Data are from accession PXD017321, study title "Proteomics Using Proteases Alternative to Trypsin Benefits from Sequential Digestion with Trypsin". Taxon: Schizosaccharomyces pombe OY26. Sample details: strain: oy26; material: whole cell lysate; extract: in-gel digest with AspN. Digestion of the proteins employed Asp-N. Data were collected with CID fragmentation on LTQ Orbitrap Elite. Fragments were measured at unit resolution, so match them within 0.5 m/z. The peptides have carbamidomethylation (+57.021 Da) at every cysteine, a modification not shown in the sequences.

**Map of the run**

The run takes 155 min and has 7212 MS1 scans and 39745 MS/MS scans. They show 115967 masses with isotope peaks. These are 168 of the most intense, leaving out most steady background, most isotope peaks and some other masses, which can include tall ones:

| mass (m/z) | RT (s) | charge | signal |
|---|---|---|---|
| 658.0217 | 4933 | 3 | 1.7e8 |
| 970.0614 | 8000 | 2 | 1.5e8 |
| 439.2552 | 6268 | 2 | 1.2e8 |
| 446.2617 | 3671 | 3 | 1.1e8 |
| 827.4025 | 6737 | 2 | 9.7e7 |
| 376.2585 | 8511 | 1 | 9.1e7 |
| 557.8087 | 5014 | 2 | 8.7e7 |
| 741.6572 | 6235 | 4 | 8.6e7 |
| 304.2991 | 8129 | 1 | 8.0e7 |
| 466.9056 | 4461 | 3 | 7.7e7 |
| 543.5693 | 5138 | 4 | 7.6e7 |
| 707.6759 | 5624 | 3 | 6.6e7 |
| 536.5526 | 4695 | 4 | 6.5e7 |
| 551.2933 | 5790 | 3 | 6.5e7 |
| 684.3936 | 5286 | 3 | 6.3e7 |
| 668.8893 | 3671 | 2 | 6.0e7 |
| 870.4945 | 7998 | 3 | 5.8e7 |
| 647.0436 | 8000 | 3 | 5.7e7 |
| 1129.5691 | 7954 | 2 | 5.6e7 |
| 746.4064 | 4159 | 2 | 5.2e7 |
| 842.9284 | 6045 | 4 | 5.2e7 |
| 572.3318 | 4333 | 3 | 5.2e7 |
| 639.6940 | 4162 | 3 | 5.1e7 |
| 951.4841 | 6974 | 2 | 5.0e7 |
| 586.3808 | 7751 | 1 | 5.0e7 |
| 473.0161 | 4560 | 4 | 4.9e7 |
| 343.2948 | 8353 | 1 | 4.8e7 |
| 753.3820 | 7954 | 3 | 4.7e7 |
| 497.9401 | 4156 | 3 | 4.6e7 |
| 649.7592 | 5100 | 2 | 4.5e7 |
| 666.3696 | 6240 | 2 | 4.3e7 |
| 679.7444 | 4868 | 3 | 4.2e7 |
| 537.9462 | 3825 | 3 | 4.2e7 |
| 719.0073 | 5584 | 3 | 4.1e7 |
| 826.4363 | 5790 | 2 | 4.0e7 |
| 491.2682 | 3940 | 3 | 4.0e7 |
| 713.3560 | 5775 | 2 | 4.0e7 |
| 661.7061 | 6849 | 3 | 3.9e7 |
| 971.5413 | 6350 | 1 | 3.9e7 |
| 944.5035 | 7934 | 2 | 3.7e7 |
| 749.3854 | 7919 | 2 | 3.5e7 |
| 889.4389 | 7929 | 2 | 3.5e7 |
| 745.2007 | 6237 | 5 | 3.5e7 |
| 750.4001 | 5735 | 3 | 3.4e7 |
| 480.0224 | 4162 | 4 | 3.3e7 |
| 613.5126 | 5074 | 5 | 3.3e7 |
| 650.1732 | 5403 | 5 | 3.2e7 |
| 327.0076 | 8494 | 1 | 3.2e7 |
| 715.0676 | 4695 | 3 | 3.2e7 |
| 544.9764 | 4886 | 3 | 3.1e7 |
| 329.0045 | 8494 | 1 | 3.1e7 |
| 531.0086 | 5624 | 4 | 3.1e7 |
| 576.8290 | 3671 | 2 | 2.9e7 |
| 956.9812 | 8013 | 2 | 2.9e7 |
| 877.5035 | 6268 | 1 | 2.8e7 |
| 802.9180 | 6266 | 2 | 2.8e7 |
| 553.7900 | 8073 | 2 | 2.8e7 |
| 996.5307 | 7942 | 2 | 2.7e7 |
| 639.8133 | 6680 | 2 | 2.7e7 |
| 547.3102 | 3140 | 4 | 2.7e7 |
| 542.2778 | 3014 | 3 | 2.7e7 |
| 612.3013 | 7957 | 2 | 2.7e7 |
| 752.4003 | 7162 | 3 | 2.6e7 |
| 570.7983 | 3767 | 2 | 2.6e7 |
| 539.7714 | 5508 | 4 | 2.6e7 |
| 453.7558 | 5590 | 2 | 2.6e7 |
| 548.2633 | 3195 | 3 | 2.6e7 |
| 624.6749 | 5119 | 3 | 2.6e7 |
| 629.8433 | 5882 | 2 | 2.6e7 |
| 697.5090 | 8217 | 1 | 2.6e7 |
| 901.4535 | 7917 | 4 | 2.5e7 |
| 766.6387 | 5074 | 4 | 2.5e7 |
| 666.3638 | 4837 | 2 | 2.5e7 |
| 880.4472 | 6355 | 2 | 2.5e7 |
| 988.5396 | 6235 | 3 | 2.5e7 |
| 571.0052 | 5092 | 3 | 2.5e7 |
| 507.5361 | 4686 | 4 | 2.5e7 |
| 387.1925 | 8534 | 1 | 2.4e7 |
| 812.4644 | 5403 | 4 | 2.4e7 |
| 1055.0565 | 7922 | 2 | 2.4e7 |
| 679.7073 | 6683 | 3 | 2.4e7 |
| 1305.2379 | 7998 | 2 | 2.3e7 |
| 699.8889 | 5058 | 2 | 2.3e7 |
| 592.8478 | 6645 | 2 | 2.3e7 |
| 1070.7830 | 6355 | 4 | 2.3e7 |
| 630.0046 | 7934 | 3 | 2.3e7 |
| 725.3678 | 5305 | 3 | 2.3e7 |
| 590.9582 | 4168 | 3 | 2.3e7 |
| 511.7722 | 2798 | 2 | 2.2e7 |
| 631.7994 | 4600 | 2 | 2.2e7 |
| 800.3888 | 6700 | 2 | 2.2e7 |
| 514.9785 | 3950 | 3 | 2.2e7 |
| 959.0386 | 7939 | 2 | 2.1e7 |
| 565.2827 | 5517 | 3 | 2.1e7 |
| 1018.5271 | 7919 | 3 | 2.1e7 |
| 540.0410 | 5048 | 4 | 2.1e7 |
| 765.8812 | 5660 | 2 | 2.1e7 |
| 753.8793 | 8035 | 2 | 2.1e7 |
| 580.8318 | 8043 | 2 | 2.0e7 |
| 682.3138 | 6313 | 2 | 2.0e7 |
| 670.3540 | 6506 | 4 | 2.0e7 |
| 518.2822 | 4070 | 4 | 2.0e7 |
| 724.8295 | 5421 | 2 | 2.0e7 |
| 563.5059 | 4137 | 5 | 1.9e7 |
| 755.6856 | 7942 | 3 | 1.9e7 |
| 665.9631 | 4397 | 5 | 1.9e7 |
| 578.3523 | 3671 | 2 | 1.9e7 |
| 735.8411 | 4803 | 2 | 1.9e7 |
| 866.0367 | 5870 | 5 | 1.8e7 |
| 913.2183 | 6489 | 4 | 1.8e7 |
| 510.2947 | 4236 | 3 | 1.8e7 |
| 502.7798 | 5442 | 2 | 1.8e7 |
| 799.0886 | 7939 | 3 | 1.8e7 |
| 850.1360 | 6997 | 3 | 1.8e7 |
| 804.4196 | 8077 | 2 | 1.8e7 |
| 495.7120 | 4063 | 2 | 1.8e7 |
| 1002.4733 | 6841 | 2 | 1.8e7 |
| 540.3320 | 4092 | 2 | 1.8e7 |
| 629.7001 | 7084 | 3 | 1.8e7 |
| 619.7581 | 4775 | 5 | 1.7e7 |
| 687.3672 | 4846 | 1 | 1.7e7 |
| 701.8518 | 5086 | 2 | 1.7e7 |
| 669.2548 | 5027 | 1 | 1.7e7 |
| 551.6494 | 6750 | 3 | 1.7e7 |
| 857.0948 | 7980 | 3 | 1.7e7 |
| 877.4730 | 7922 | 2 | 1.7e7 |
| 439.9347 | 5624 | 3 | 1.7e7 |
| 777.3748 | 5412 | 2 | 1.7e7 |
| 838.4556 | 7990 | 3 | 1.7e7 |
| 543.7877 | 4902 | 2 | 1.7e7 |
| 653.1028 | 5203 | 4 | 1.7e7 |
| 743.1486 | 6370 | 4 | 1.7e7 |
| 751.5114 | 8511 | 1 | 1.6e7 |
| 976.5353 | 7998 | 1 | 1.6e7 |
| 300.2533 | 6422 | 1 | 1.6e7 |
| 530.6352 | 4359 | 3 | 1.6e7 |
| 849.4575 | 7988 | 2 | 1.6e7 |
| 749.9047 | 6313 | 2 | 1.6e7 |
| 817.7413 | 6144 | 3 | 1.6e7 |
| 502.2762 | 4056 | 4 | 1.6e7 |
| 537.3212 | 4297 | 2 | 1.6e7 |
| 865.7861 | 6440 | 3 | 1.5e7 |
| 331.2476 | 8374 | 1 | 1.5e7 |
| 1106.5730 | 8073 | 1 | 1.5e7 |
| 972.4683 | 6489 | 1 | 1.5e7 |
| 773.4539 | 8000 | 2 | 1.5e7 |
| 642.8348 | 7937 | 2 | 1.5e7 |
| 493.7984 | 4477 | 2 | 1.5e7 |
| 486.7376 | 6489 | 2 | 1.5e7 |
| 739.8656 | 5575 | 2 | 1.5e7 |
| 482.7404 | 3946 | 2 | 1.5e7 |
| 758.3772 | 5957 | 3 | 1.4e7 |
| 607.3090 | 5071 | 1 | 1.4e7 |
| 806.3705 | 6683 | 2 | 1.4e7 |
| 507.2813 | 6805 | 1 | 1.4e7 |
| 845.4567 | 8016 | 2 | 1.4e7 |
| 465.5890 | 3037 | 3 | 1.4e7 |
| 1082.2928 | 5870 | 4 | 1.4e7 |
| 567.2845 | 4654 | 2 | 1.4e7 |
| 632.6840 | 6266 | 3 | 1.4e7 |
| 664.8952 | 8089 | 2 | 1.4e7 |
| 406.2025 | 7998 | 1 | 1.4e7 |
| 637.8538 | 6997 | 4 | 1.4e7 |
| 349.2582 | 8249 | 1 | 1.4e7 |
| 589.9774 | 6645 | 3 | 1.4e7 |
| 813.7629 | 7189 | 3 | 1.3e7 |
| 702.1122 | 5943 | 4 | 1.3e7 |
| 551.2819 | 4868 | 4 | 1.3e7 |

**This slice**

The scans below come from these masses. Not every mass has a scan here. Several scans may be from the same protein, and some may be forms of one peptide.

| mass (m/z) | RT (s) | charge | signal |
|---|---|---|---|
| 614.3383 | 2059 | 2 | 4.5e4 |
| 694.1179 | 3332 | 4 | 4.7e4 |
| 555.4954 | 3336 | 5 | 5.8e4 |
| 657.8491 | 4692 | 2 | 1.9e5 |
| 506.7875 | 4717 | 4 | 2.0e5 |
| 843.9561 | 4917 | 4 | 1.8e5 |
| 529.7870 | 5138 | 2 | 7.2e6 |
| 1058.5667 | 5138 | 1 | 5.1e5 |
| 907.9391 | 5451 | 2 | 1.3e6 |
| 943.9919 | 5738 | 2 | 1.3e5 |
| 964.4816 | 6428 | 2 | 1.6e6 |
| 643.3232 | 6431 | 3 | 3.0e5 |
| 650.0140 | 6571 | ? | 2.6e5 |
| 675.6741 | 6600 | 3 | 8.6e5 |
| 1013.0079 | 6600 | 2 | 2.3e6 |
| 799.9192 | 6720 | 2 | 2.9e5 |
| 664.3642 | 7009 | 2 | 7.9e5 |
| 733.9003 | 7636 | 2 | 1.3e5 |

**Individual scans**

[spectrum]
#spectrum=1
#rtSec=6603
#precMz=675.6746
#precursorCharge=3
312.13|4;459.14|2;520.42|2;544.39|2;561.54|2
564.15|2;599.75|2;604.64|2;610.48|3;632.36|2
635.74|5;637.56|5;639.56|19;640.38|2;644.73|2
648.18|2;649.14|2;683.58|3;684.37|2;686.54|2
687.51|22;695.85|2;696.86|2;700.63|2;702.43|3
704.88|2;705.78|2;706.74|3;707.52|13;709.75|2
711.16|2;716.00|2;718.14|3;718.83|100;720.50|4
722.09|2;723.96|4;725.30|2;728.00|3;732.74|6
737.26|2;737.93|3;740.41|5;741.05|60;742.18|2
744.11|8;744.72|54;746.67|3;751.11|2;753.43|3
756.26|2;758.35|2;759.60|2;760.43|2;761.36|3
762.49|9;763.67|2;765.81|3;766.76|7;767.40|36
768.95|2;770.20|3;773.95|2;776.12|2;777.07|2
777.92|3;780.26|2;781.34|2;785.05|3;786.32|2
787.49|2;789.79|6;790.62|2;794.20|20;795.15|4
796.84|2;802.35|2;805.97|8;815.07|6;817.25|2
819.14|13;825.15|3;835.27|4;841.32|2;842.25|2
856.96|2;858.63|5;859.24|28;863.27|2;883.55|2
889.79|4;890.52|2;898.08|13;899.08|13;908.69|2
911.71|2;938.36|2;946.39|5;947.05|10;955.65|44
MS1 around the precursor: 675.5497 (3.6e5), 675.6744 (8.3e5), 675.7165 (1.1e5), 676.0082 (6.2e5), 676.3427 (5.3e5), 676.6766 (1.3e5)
Ranked matches: {"DIQYGKEPNNPWSVPALP": "good, 95%"}
Protein: Branched-chain-amino-acid aminotransferase, mitochondrial (eca39, O14370)
Fragment matches:
687.51,b6-H2O
805.97,b14-H2O++
955.65,y17++ or b17++

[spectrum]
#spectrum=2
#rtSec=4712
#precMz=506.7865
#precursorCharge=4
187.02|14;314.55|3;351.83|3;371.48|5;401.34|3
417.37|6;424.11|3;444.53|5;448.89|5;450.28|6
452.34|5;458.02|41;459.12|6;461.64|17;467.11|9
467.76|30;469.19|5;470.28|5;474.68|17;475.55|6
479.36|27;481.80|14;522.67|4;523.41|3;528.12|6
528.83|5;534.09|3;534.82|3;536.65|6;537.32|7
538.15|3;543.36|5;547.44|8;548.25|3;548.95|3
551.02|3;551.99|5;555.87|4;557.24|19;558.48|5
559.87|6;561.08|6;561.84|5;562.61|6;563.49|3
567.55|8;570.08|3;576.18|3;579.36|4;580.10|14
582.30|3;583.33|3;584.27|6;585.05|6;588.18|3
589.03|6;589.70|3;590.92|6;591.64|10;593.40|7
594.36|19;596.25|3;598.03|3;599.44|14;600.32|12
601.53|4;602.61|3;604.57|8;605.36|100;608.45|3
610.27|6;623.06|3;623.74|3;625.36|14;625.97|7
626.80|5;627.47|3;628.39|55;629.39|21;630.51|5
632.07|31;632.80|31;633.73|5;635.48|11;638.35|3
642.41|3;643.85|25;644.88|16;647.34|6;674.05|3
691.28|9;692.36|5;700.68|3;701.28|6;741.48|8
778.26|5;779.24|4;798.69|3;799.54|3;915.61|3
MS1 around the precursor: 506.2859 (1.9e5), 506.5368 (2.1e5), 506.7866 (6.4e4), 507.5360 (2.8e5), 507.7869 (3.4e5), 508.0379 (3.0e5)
Ranked matches: {"DGLLSGQSRVLVLGATNRPA": "fair, 70%", "other": "speculative, 30%"}
Protein: Uncharacterized AAA domain-containing protein C24B10.10c (SPCC24B10.10c, Q9P7J5), if the peptide is right
Fragment matches:
187.02,y2
458.02,b9++
543.36,b6
741.48,y14++

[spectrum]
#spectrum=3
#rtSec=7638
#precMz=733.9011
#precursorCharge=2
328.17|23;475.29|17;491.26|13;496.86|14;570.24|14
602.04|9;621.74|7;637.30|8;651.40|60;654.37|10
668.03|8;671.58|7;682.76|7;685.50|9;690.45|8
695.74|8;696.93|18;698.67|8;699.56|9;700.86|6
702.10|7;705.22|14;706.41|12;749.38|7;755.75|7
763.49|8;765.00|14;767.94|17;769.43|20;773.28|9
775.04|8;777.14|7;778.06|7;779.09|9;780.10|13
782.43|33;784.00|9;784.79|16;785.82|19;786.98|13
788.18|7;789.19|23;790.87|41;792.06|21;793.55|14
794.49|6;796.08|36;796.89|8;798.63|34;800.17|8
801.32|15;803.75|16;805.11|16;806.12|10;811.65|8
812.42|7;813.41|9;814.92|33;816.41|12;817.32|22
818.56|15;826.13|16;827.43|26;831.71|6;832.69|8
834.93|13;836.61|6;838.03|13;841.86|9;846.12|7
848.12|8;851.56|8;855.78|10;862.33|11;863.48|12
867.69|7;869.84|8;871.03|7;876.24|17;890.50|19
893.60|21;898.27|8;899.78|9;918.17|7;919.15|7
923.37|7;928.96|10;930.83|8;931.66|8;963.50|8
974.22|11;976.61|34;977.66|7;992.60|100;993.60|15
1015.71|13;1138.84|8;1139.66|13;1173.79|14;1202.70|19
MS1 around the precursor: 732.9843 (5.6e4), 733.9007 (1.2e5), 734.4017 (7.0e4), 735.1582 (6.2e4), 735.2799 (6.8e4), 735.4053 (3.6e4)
Ranked matches: {"DVLFPLKYPEVF": "firm, 99%"}
Protein: Uncharacterized AAA domain-containing protein C24B10.10c (SPCC24B10.10c, Q9P7J5)
Fragment matches:
328.17,b3
475.29,b4
491.26,y4
496.86,y8++
651.40,b11++
654.37,y5
685.50,b6
782.43,y6
976.61,b8
977.66,b8 iso1
992.60,y8
993.60,y8 iso1
1139.66,y9
1202.70,b10

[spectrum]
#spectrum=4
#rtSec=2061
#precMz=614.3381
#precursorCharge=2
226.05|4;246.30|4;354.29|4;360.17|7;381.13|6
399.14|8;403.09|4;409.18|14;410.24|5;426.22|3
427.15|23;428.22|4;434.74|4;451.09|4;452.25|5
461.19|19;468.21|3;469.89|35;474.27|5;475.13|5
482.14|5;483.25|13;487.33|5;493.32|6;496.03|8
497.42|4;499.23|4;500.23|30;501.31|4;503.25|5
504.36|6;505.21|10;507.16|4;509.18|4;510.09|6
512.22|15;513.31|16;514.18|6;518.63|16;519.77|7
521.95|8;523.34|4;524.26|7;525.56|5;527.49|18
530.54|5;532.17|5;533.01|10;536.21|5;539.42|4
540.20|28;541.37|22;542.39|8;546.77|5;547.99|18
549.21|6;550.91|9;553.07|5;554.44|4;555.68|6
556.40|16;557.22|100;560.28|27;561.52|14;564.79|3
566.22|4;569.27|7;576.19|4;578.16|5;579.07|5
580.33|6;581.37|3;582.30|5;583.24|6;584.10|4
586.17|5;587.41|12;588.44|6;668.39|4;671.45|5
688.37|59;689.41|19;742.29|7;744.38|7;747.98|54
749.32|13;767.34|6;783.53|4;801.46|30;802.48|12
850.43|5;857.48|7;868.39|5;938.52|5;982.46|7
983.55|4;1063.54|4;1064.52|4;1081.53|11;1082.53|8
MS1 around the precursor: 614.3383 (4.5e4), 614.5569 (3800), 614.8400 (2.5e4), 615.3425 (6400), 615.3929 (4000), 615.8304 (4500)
Ranked matches: {"DSSHIKVTNVK": "firm, 99%"}
Protein: Branched-chain-amino-acid aminotransferase, mitochondrial (eca39, O14370)
Fragment matches:
360.17,y3
399.14,a4
409.18,b4-H2O
410.24,b4-H2O iso1
427.15,b4
428.22,b4 iso1
461.19,y4
469.89,y8++
512.22,a5
513.31,y9++
540.20,b5
557.22,y10++
560.28,y5
668.39,b6
688.37,y6
689.41,y6 iso1
749.32,b7-H2O
767.34,b7
783.53,y7-H2O
801.46,y7
802.48,y7 iso1
850.43,b8-H2O
868.39,b8
938.52,y8
982.46,b9
983.55,b9 iso1
1063.54,b10-H2O
1064.52,b10-NH3
1081.53,b10
1082.53,b10 iso1

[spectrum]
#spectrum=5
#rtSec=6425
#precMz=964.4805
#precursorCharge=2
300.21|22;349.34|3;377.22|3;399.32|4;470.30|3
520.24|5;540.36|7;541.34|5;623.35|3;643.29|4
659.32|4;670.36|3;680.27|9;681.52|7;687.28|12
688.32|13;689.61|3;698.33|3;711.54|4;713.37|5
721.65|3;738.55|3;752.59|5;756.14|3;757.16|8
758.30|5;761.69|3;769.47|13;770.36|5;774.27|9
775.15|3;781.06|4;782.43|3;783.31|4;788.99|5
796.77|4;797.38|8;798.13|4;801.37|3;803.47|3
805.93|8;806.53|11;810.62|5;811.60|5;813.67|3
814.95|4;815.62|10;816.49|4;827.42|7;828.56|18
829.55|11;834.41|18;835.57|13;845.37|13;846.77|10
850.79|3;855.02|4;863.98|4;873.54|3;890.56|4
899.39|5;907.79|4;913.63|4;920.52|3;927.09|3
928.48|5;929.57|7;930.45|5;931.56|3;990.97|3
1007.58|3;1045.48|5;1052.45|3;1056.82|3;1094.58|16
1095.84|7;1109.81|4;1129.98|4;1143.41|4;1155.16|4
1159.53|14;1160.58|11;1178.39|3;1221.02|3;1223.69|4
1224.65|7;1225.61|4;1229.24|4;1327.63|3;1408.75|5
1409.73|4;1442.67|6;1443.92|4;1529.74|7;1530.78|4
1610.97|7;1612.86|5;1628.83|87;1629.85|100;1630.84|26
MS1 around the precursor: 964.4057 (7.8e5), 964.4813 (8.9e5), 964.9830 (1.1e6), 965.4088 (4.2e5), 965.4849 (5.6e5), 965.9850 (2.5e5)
Ranked matches: {"DIQYGKEPNNPWSVPAL": "firm, 99%"}
Protein: Branched-chain-amino-acid aminotransferase, mitochondrial (eca39, O14370)
Fragment matches:
300.21,y3
399.32,y4
520.24,b4
687.28,b6-H2O
688.32,b6-NH3
769.47,y7
770.36,y7 iso1
805.93,b14-H2O++
834.41,b7
1045.48,b9
1094.58,y10
1159.53,b10
1160.58,b10 iso1
1223.69,y11
1408.75,y13
1409.73,y13 iso1
1442.67,b12
1529.74,b13
1530.78,b13 iso1
1628.83,b14
1629.85,b14 iso1

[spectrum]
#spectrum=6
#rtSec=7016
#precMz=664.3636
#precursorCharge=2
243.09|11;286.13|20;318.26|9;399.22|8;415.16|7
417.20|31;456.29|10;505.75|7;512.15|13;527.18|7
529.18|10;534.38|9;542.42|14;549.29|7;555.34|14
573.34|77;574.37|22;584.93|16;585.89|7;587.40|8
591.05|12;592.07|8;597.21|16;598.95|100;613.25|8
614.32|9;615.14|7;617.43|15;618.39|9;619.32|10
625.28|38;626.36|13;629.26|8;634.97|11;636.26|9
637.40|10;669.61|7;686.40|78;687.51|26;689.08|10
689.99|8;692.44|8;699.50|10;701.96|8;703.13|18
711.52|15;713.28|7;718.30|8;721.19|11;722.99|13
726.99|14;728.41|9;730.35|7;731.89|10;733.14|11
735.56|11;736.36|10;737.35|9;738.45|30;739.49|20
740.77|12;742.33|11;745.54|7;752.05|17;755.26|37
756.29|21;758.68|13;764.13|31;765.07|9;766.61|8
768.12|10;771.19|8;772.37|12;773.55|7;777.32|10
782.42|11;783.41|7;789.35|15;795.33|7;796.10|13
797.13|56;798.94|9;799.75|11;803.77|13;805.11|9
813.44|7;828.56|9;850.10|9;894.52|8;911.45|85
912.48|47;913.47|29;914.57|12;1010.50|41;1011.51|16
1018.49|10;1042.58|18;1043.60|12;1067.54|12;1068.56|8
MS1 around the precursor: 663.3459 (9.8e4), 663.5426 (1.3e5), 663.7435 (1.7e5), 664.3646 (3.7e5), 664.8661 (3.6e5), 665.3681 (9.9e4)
Ranked matches: {"DGIENILRVGEL": "firm, 99%"}
Protein: Importin subunit alpha-1 (cut15, O14063)
Fragment matches:
243.09,y2-H2O
286.13,b3
318.26,y3
399.22,y4-H2O
415.16,b4
417.20,y4
505.75,b9++
512.15,b5-NH3
529.18,b5
555.34,y5-H2O
573.34,y5
574.37,y5 iso1
598.95,b11++
625.28,b6-NH3
626.36,b6-NH3 iso1
686.40,y6
687.51,y6 iso1
755.26,b7
756.29,b7 iso1
782.42,y7-NH3
783.41,y7-NH3 iso1
894.52,b8-NH3
911.45,b8
912.48,b8 iso1
913.47,y8
914.57,y8 iso1
1010.50,b9
1011.51,b9 iso1
1042.58,y9
1043.60,y9 iso1
1067.54,b10
1068.56,b10 iso1

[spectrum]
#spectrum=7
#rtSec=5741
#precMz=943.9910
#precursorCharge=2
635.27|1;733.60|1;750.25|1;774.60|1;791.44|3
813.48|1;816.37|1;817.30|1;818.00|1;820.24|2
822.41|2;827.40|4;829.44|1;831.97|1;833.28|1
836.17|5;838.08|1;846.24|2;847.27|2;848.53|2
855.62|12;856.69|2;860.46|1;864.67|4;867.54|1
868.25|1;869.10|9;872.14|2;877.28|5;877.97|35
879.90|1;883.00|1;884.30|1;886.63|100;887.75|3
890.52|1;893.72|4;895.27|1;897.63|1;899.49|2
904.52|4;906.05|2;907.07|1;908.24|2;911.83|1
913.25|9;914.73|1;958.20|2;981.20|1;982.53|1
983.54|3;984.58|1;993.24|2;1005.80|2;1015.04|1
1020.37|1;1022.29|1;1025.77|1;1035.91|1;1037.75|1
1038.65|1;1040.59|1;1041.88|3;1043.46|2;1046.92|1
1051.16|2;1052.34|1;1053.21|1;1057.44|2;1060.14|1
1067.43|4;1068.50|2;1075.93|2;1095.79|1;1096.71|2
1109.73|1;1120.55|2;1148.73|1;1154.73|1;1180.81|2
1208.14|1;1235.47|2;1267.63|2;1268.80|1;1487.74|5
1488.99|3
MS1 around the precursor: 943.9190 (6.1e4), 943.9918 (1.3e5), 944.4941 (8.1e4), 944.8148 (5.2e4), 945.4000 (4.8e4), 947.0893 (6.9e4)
Ranked matches: {"DQRGYSLYIRPTFIGT": "firm, 99%"}
Protein: Branched-chain-amino-acid aminotransferase, mitochondrial (eca39, O14370)
Fragment matches:
791.44,y7
877.97,y15-H2O++
886.63,y15++
904.52,y8
983.54,b8
984.58,b8 iso1
1067.43,y9
1068.50,y9 iso1
1267.63,y11
1268.80,y11 iso1
1487.74,y13

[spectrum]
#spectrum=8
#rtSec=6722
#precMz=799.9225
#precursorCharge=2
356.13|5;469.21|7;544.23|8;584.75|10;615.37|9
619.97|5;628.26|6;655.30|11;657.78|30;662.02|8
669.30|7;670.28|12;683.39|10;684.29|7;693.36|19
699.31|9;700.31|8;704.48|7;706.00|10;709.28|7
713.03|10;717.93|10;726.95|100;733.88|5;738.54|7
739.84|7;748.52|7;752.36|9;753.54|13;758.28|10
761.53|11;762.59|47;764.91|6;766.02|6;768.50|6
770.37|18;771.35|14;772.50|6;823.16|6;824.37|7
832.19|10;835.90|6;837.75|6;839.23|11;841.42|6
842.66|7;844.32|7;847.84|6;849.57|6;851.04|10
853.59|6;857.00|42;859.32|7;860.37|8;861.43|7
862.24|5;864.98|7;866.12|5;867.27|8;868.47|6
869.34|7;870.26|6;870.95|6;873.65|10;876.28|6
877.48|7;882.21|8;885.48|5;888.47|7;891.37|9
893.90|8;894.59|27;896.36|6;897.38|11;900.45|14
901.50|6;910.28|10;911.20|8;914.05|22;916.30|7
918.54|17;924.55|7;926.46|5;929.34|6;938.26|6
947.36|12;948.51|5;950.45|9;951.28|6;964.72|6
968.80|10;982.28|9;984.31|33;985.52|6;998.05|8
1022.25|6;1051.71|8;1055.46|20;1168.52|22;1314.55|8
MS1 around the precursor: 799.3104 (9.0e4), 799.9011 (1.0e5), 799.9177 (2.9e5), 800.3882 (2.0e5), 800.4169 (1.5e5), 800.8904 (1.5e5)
Ranked matches: {"DVREQAVWALGNIAG": "good, 90%"}
Protein: Importin subunit alpha-1 (cut15, O14063)
Fragment matches:
356.13,y4-H2O
544.23,y6
615.37,y7
628.26,b5
699.31,b6
726.95,b13++
762.59,b14++
900.45,y9
901.50,y9 iso1
984.31,b8
1055.46,b9
1168.52,b10

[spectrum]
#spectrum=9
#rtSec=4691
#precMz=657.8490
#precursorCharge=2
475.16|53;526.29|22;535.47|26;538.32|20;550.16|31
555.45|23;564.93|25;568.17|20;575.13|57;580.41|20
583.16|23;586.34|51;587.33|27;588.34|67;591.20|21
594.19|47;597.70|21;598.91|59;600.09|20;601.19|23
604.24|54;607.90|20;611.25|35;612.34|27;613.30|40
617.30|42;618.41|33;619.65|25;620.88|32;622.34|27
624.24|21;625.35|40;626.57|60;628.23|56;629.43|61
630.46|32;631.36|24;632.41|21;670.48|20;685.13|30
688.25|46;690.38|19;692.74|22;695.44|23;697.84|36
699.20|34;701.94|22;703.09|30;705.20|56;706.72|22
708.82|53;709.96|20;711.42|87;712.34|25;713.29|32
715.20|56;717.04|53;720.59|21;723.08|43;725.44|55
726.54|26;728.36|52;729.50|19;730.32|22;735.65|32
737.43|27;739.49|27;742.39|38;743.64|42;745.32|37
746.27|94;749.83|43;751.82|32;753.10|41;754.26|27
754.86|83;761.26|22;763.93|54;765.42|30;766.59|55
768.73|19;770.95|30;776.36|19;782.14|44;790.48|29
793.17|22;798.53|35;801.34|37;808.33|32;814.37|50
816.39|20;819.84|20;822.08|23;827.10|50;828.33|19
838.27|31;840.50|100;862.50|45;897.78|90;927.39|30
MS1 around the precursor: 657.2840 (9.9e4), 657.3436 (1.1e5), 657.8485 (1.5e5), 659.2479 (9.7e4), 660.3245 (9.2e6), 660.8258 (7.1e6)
Ranked matches: {"DAALKLVESGPTN": "good, 90%"}
Protein: Pre-mRNA-splicing factor cwf5 (cwf5, O59800)
Fragment matches:
475.16,y5
604.24,y6
711.42,b7
712.34,b7 iso1
816.39,y8
840.50,b8

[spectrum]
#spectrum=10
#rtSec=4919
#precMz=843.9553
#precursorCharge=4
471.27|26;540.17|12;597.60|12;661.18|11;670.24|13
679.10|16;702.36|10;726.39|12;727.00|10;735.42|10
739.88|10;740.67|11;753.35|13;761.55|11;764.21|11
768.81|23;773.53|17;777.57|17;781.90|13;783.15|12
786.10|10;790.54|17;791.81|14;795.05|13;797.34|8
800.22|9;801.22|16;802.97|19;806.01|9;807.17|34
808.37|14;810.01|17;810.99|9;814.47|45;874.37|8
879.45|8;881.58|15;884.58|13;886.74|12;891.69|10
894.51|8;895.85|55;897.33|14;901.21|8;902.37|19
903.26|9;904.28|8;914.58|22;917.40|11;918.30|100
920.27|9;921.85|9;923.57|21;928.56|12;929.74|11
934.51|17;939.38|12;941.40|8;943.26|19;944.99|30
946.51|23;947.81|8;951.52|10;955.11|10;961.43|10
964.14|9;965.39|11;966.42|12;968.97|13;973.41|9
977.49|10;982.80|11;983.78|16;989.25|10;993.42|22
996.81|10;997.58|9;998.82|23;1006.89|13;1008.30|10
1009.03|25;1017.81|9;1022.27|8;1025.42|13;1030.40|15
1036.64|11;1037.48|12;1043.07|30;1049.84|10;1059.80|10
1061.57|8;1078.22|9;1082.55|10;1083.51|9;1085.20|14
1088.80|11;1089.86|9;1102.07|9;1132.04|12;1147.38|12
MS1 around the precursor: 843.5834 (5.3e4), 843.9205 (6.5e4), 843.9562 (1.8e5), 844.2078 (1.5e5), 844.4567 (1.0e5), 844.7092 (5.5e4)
Ranked matches: {"DSSHIKVTNVKELKPLPEWKSLKFGENFT selected as M+1": "fair, 65%", "DSSHIKVTN(+0.98)VKELKPLPEWKSLKFGENFT": "speculative, 25%", "DSSHIKVTNVKELKPLPEWKSLKFGEN(+0.98)FT": "speculative, 5%"}
Protein: Branched-chain-amino-acid aminotransferase, mitochondrial (eca39, O14370)
Fragment matches for the leading candidate:
540.17,b5
790.54,b14++
895.85,b16++
944.99,y24+++
1017.81,y17++

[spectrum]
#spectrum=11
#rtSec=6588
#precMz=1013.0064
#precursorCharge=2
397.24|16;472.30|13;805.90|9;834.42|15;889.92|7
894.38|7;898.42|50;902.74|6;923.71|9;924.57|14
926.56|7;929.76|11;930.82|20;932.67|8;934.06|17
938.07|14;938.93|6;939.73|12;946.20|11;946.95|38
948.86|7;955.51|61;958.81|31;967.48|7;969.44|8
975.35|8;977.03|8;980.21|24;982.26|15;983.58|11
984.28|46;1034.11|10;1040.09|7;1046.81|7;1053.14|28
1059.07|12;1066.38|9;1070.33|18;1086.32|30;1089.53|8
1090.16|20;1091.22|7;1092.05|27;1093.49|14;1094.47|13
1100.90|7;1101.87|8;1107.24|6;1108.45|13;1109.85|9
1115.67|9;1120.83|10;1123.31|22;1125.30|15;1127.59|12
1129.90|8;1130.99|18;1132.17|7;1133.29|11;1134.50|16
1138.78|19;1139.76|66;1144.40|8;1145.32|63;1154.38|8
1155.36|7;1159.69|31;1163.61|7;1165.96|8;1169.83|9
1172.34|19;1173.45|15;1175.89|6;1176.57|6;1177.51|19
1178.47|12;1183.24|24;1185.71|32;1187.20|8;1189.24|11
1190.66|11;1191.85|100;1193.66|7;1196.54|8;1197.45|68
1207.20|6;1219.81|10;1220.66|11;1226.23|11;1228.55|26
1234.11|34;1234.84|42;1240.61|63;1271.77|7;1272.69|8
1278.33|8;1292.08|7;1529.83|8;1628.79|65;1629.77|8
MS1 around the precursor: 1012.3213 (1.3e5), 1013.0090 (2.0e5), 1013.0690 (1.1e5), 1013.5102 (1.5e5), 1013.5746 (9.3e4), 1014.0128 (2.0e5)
Against scan 5, this peptide measures about 97.05 Da heavier. Shared peaks include that scan's b7, b10, b13 and b14. Moved by the same mass: scan 5's y3 to 397.24 (y4 here), y10 to 1191.85 (y11 here).
Ranked matches: {"DIQYGKEPNNPWSVPALP": "good, 90%"}
Protein: Branched-chain-amino-acid aminotransferase, mitochondrial (eca39, O14370)
Fragment matches:
397.24,y4
834.42,b7
955.51,y17++ or b17++
1159.69,b10
1191.85,y11
1529.83,b13
1628.79,b14
1629.77,b14 iso1

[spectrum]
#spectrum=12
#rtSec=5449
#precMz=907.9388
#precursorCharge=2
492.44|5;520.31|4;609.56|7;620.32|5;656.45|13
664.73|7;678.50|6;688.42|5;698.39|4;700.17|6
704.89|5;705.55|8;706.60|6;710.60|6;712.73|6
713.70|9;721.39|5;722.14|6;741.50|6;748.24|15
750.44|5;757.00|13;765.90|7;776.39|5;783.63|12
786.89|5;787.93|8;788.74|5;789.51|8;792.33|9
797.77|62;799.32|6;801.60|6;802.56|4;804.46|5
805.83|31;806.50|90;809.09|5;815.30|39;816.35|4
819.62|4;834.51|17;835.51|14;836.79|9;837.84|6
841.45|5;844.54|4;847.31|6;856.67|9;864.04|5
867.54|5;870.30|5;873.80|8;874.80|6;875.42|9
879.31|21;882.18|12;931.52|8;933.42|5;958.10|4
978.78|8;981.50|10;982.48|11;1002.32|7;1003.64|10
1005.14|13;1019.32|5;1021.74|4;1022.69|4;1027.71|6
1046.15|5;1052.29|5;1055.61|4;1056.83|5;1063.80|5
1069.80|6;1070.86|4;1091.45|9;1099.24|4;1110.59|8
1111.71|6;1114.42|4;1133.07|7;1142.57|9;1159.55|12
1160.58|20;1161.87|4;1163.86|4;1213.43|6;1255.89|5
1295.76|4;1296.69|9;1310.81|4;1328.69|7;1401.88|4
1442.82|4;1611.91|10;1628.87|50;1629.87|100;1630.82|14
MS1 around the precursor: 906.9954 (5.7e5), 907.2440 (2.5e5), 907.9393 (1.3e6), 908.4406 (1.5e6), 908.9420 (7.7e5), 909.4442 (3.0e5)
Against scan 5, the neutral mass is about 113.08 Da lighter. Shared peaks include that scan's b4, b7, b10, b12 and b14. Moved by the same mass: scan 5's y7 to 656.45 (y6 here), y10 to 981.50 (y9 here), y11 to 1110.59 (y10 here), y13 to 1295.76 (y12 here).
Ranked matches: {"DIQYGKEPNNPWSVPA": "good, 90%"}
Protein: Branched-chain-amino-acid aminotransferase, mitochondrial (eca39, O14370)
Fragment matches:
520.31,b4
656.45,y6
688.42,b6-NH3
705.55,b6
806.50,a7
815.30,b14++
834.51,b7
867.54,y8-NH3
931.52,b8
981.50,y9
1110.59,y10
1111.71,y10 iso1
1142.57,b10-NH3
1159.55,b10
1295.76,y12
1442.82,b12
1611.91,b14-NH3
1628.87,b14

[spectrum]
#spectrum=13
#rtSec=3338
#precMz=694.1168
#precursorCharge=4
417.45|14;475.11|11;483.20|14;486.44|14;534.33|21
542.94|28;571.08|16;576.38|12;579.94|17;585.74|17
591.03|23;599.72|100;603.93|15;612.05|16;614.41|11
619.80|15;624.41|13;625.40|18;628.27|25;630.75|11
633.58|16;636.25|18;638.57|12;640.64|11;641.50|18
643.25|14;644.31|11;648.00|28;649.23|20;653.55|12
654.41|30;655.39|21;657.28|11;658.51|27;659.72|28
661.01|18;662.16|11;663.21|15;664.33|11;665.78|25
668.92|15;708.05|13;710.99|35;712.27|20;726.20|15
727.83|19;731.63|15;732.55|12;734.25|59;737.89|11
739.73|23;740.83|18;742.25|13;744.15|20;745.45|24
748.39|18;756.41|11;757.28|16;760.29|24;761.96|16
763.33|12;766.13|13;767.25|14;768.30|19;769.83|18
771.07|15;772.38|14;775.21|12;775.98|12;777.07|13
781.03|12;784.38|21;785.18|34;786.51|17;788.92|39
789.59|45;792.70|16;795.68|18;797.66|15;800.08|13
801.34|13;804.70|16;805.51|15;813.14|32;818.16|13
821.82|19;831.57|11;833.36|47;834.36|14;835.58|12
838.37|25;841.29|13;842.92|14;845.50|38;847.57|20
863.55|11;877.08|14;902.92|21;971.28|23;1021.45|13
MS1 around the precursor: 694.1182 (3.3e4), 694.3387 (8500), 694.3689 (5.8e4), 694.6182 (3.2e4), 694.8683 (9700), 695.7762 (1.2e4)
Ranked matches: {"DFNNHKSKLLGVITGKSTPSSQAEKS": "firm, 99%"}
Protein: General negative regulator of transcription subunit 2 (not2, P87240)
Fragment matches:
599.72,b10++
628.27,b5
654.41,y13++
710.99,y14++
734.25,b13++
756.41,b6
788.92,y16++
813.14,b15++
833.36,y8
834.36,y8 iso1
845.50,y17++
877.08,b16++
1021.45,y10

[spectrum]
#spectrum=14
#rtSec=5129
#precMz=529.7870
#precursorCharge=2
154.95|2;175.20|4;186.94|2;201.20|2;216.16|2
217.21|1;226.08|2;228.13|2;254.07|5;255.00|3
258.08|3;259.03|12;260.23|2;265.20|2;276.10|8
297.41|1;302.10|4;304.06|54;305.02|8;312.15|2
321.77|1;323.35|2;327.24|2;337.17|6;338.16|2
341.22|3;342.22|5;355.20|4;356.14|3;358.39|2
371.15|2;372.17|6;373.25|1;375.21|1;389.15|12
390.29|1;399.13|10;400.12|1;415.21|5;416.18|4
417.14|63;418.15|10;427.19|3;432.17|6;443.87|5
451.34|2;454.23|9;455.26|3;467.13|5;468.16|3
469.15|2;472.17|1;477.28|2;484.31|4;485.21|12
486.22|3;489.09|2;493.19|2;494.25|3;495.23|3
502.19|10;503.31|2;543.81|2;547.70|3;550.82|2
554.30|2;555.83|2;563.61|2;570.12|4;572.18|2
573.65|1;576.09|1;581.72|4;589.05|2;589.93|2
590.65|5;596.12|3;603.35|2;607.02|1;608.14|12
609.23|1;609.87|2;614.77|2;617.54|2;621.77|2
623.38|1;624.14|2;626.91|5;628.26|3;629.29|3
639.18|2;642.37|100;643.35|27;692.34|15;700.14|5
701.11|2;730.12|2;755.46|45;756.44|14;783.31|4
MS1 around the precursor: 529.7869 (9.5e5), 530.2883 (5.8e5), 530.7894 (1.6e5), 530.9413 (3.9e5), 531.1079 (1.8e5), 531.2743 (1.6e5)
Ranked matches: {"DGMILPGVTR": "firm, 99%"}
Protein: Branched-chain-amino-acid aminotransferase, mitochondrial (eca39, O14370)
Fragment matches:
175.20,y1
258.08,y2-H2O
259.03,y2-NH3
276.10,y2 or a3
304.06,b3
389.15,a4
399.13,b4-H2O
400.12,b4-H2O iso1
415.21,y4-NH3
417.14,b4
418.15,b4 iso1
432.17,y4
502.19,a5
642.37,y6
643.35,y6 iso1
755.46,y7
756.44,y7 iso1
783.31,b8

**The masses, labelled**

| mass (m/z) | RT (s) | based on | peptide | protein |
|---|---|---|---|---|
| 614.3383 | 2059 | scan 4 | DSSHIKVTNVK | eca39 |
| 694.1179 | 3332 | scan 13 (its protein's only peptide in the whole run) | DFNNHKSKLLGVITGKSTPSSQAEKS | not2 (rests on one peptide) |
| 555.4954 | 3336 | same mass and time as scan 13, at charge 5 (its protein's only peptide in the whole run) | DFNNHKSKLLGVITGKSTPSSQAEKS | not2 (rests on one peptide) |
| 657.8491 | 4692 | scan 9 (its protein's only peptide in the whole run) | DAALKLVESGPTN | cwf5 (rests on one peptide) |
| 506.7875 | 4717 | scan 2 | DGLLSGQSRVLVLGATNRPA (uncertain) | SPCC24B10.10c, if the peptide is right |
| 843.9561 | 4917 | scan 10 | DSSHIKVTNVKELKPLPEWKSLKFGENFT selected as M+1 (uncertain) | eca39 |
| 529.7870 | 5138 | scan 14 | DGMILPGVTR | eca39 |
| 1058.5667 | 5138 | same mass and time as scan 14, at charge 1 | DGMILPGVTR | eca39 |
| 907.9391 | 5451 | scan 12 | DIQYGKEPNNPWSVPA | eca39 |
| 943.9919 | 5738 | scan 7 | DQRGYSLYIRPTFIGT | eca39 |
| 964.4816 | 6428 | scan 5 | DIQYGKEPNNPWSVPAL | eca39 |
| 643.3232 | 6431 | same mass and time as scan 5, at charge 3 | DIQYGKEPNNPWSVPAL | eca39 |
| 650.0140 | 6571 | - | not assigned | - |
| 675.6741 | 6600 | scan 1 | DIQYGKEPNNPWSVPALP | eca39 |
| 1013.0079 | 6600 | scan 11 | DIQYGKEPNNPWSVPALP | eca39 |
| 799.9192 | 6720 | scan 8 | DVREQAVWALGNIAG | cut15 |
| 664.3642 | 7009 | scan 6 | DGIENILRVGEL | cut15 |
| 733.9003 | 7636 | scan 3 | DVLFPLKYPEVF | SPCC24B10.10c |

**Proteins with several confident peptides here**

- Scans 1, 4, 5, 7, 10, 11, 12 and 14: 7 peptides of Branched-chain-amino-acid aminotransferase, mitochondrial (eca39, O14370). These scans cover residues 61-89, 189-204, 316-325 and 410-427 of its 427 residues.
- Scans 6 and 8: 2 peptides of Importin subunit alpha-1 (cut15, O14063). These scans cover residues 178-192 and 441-452 of its 542 residues.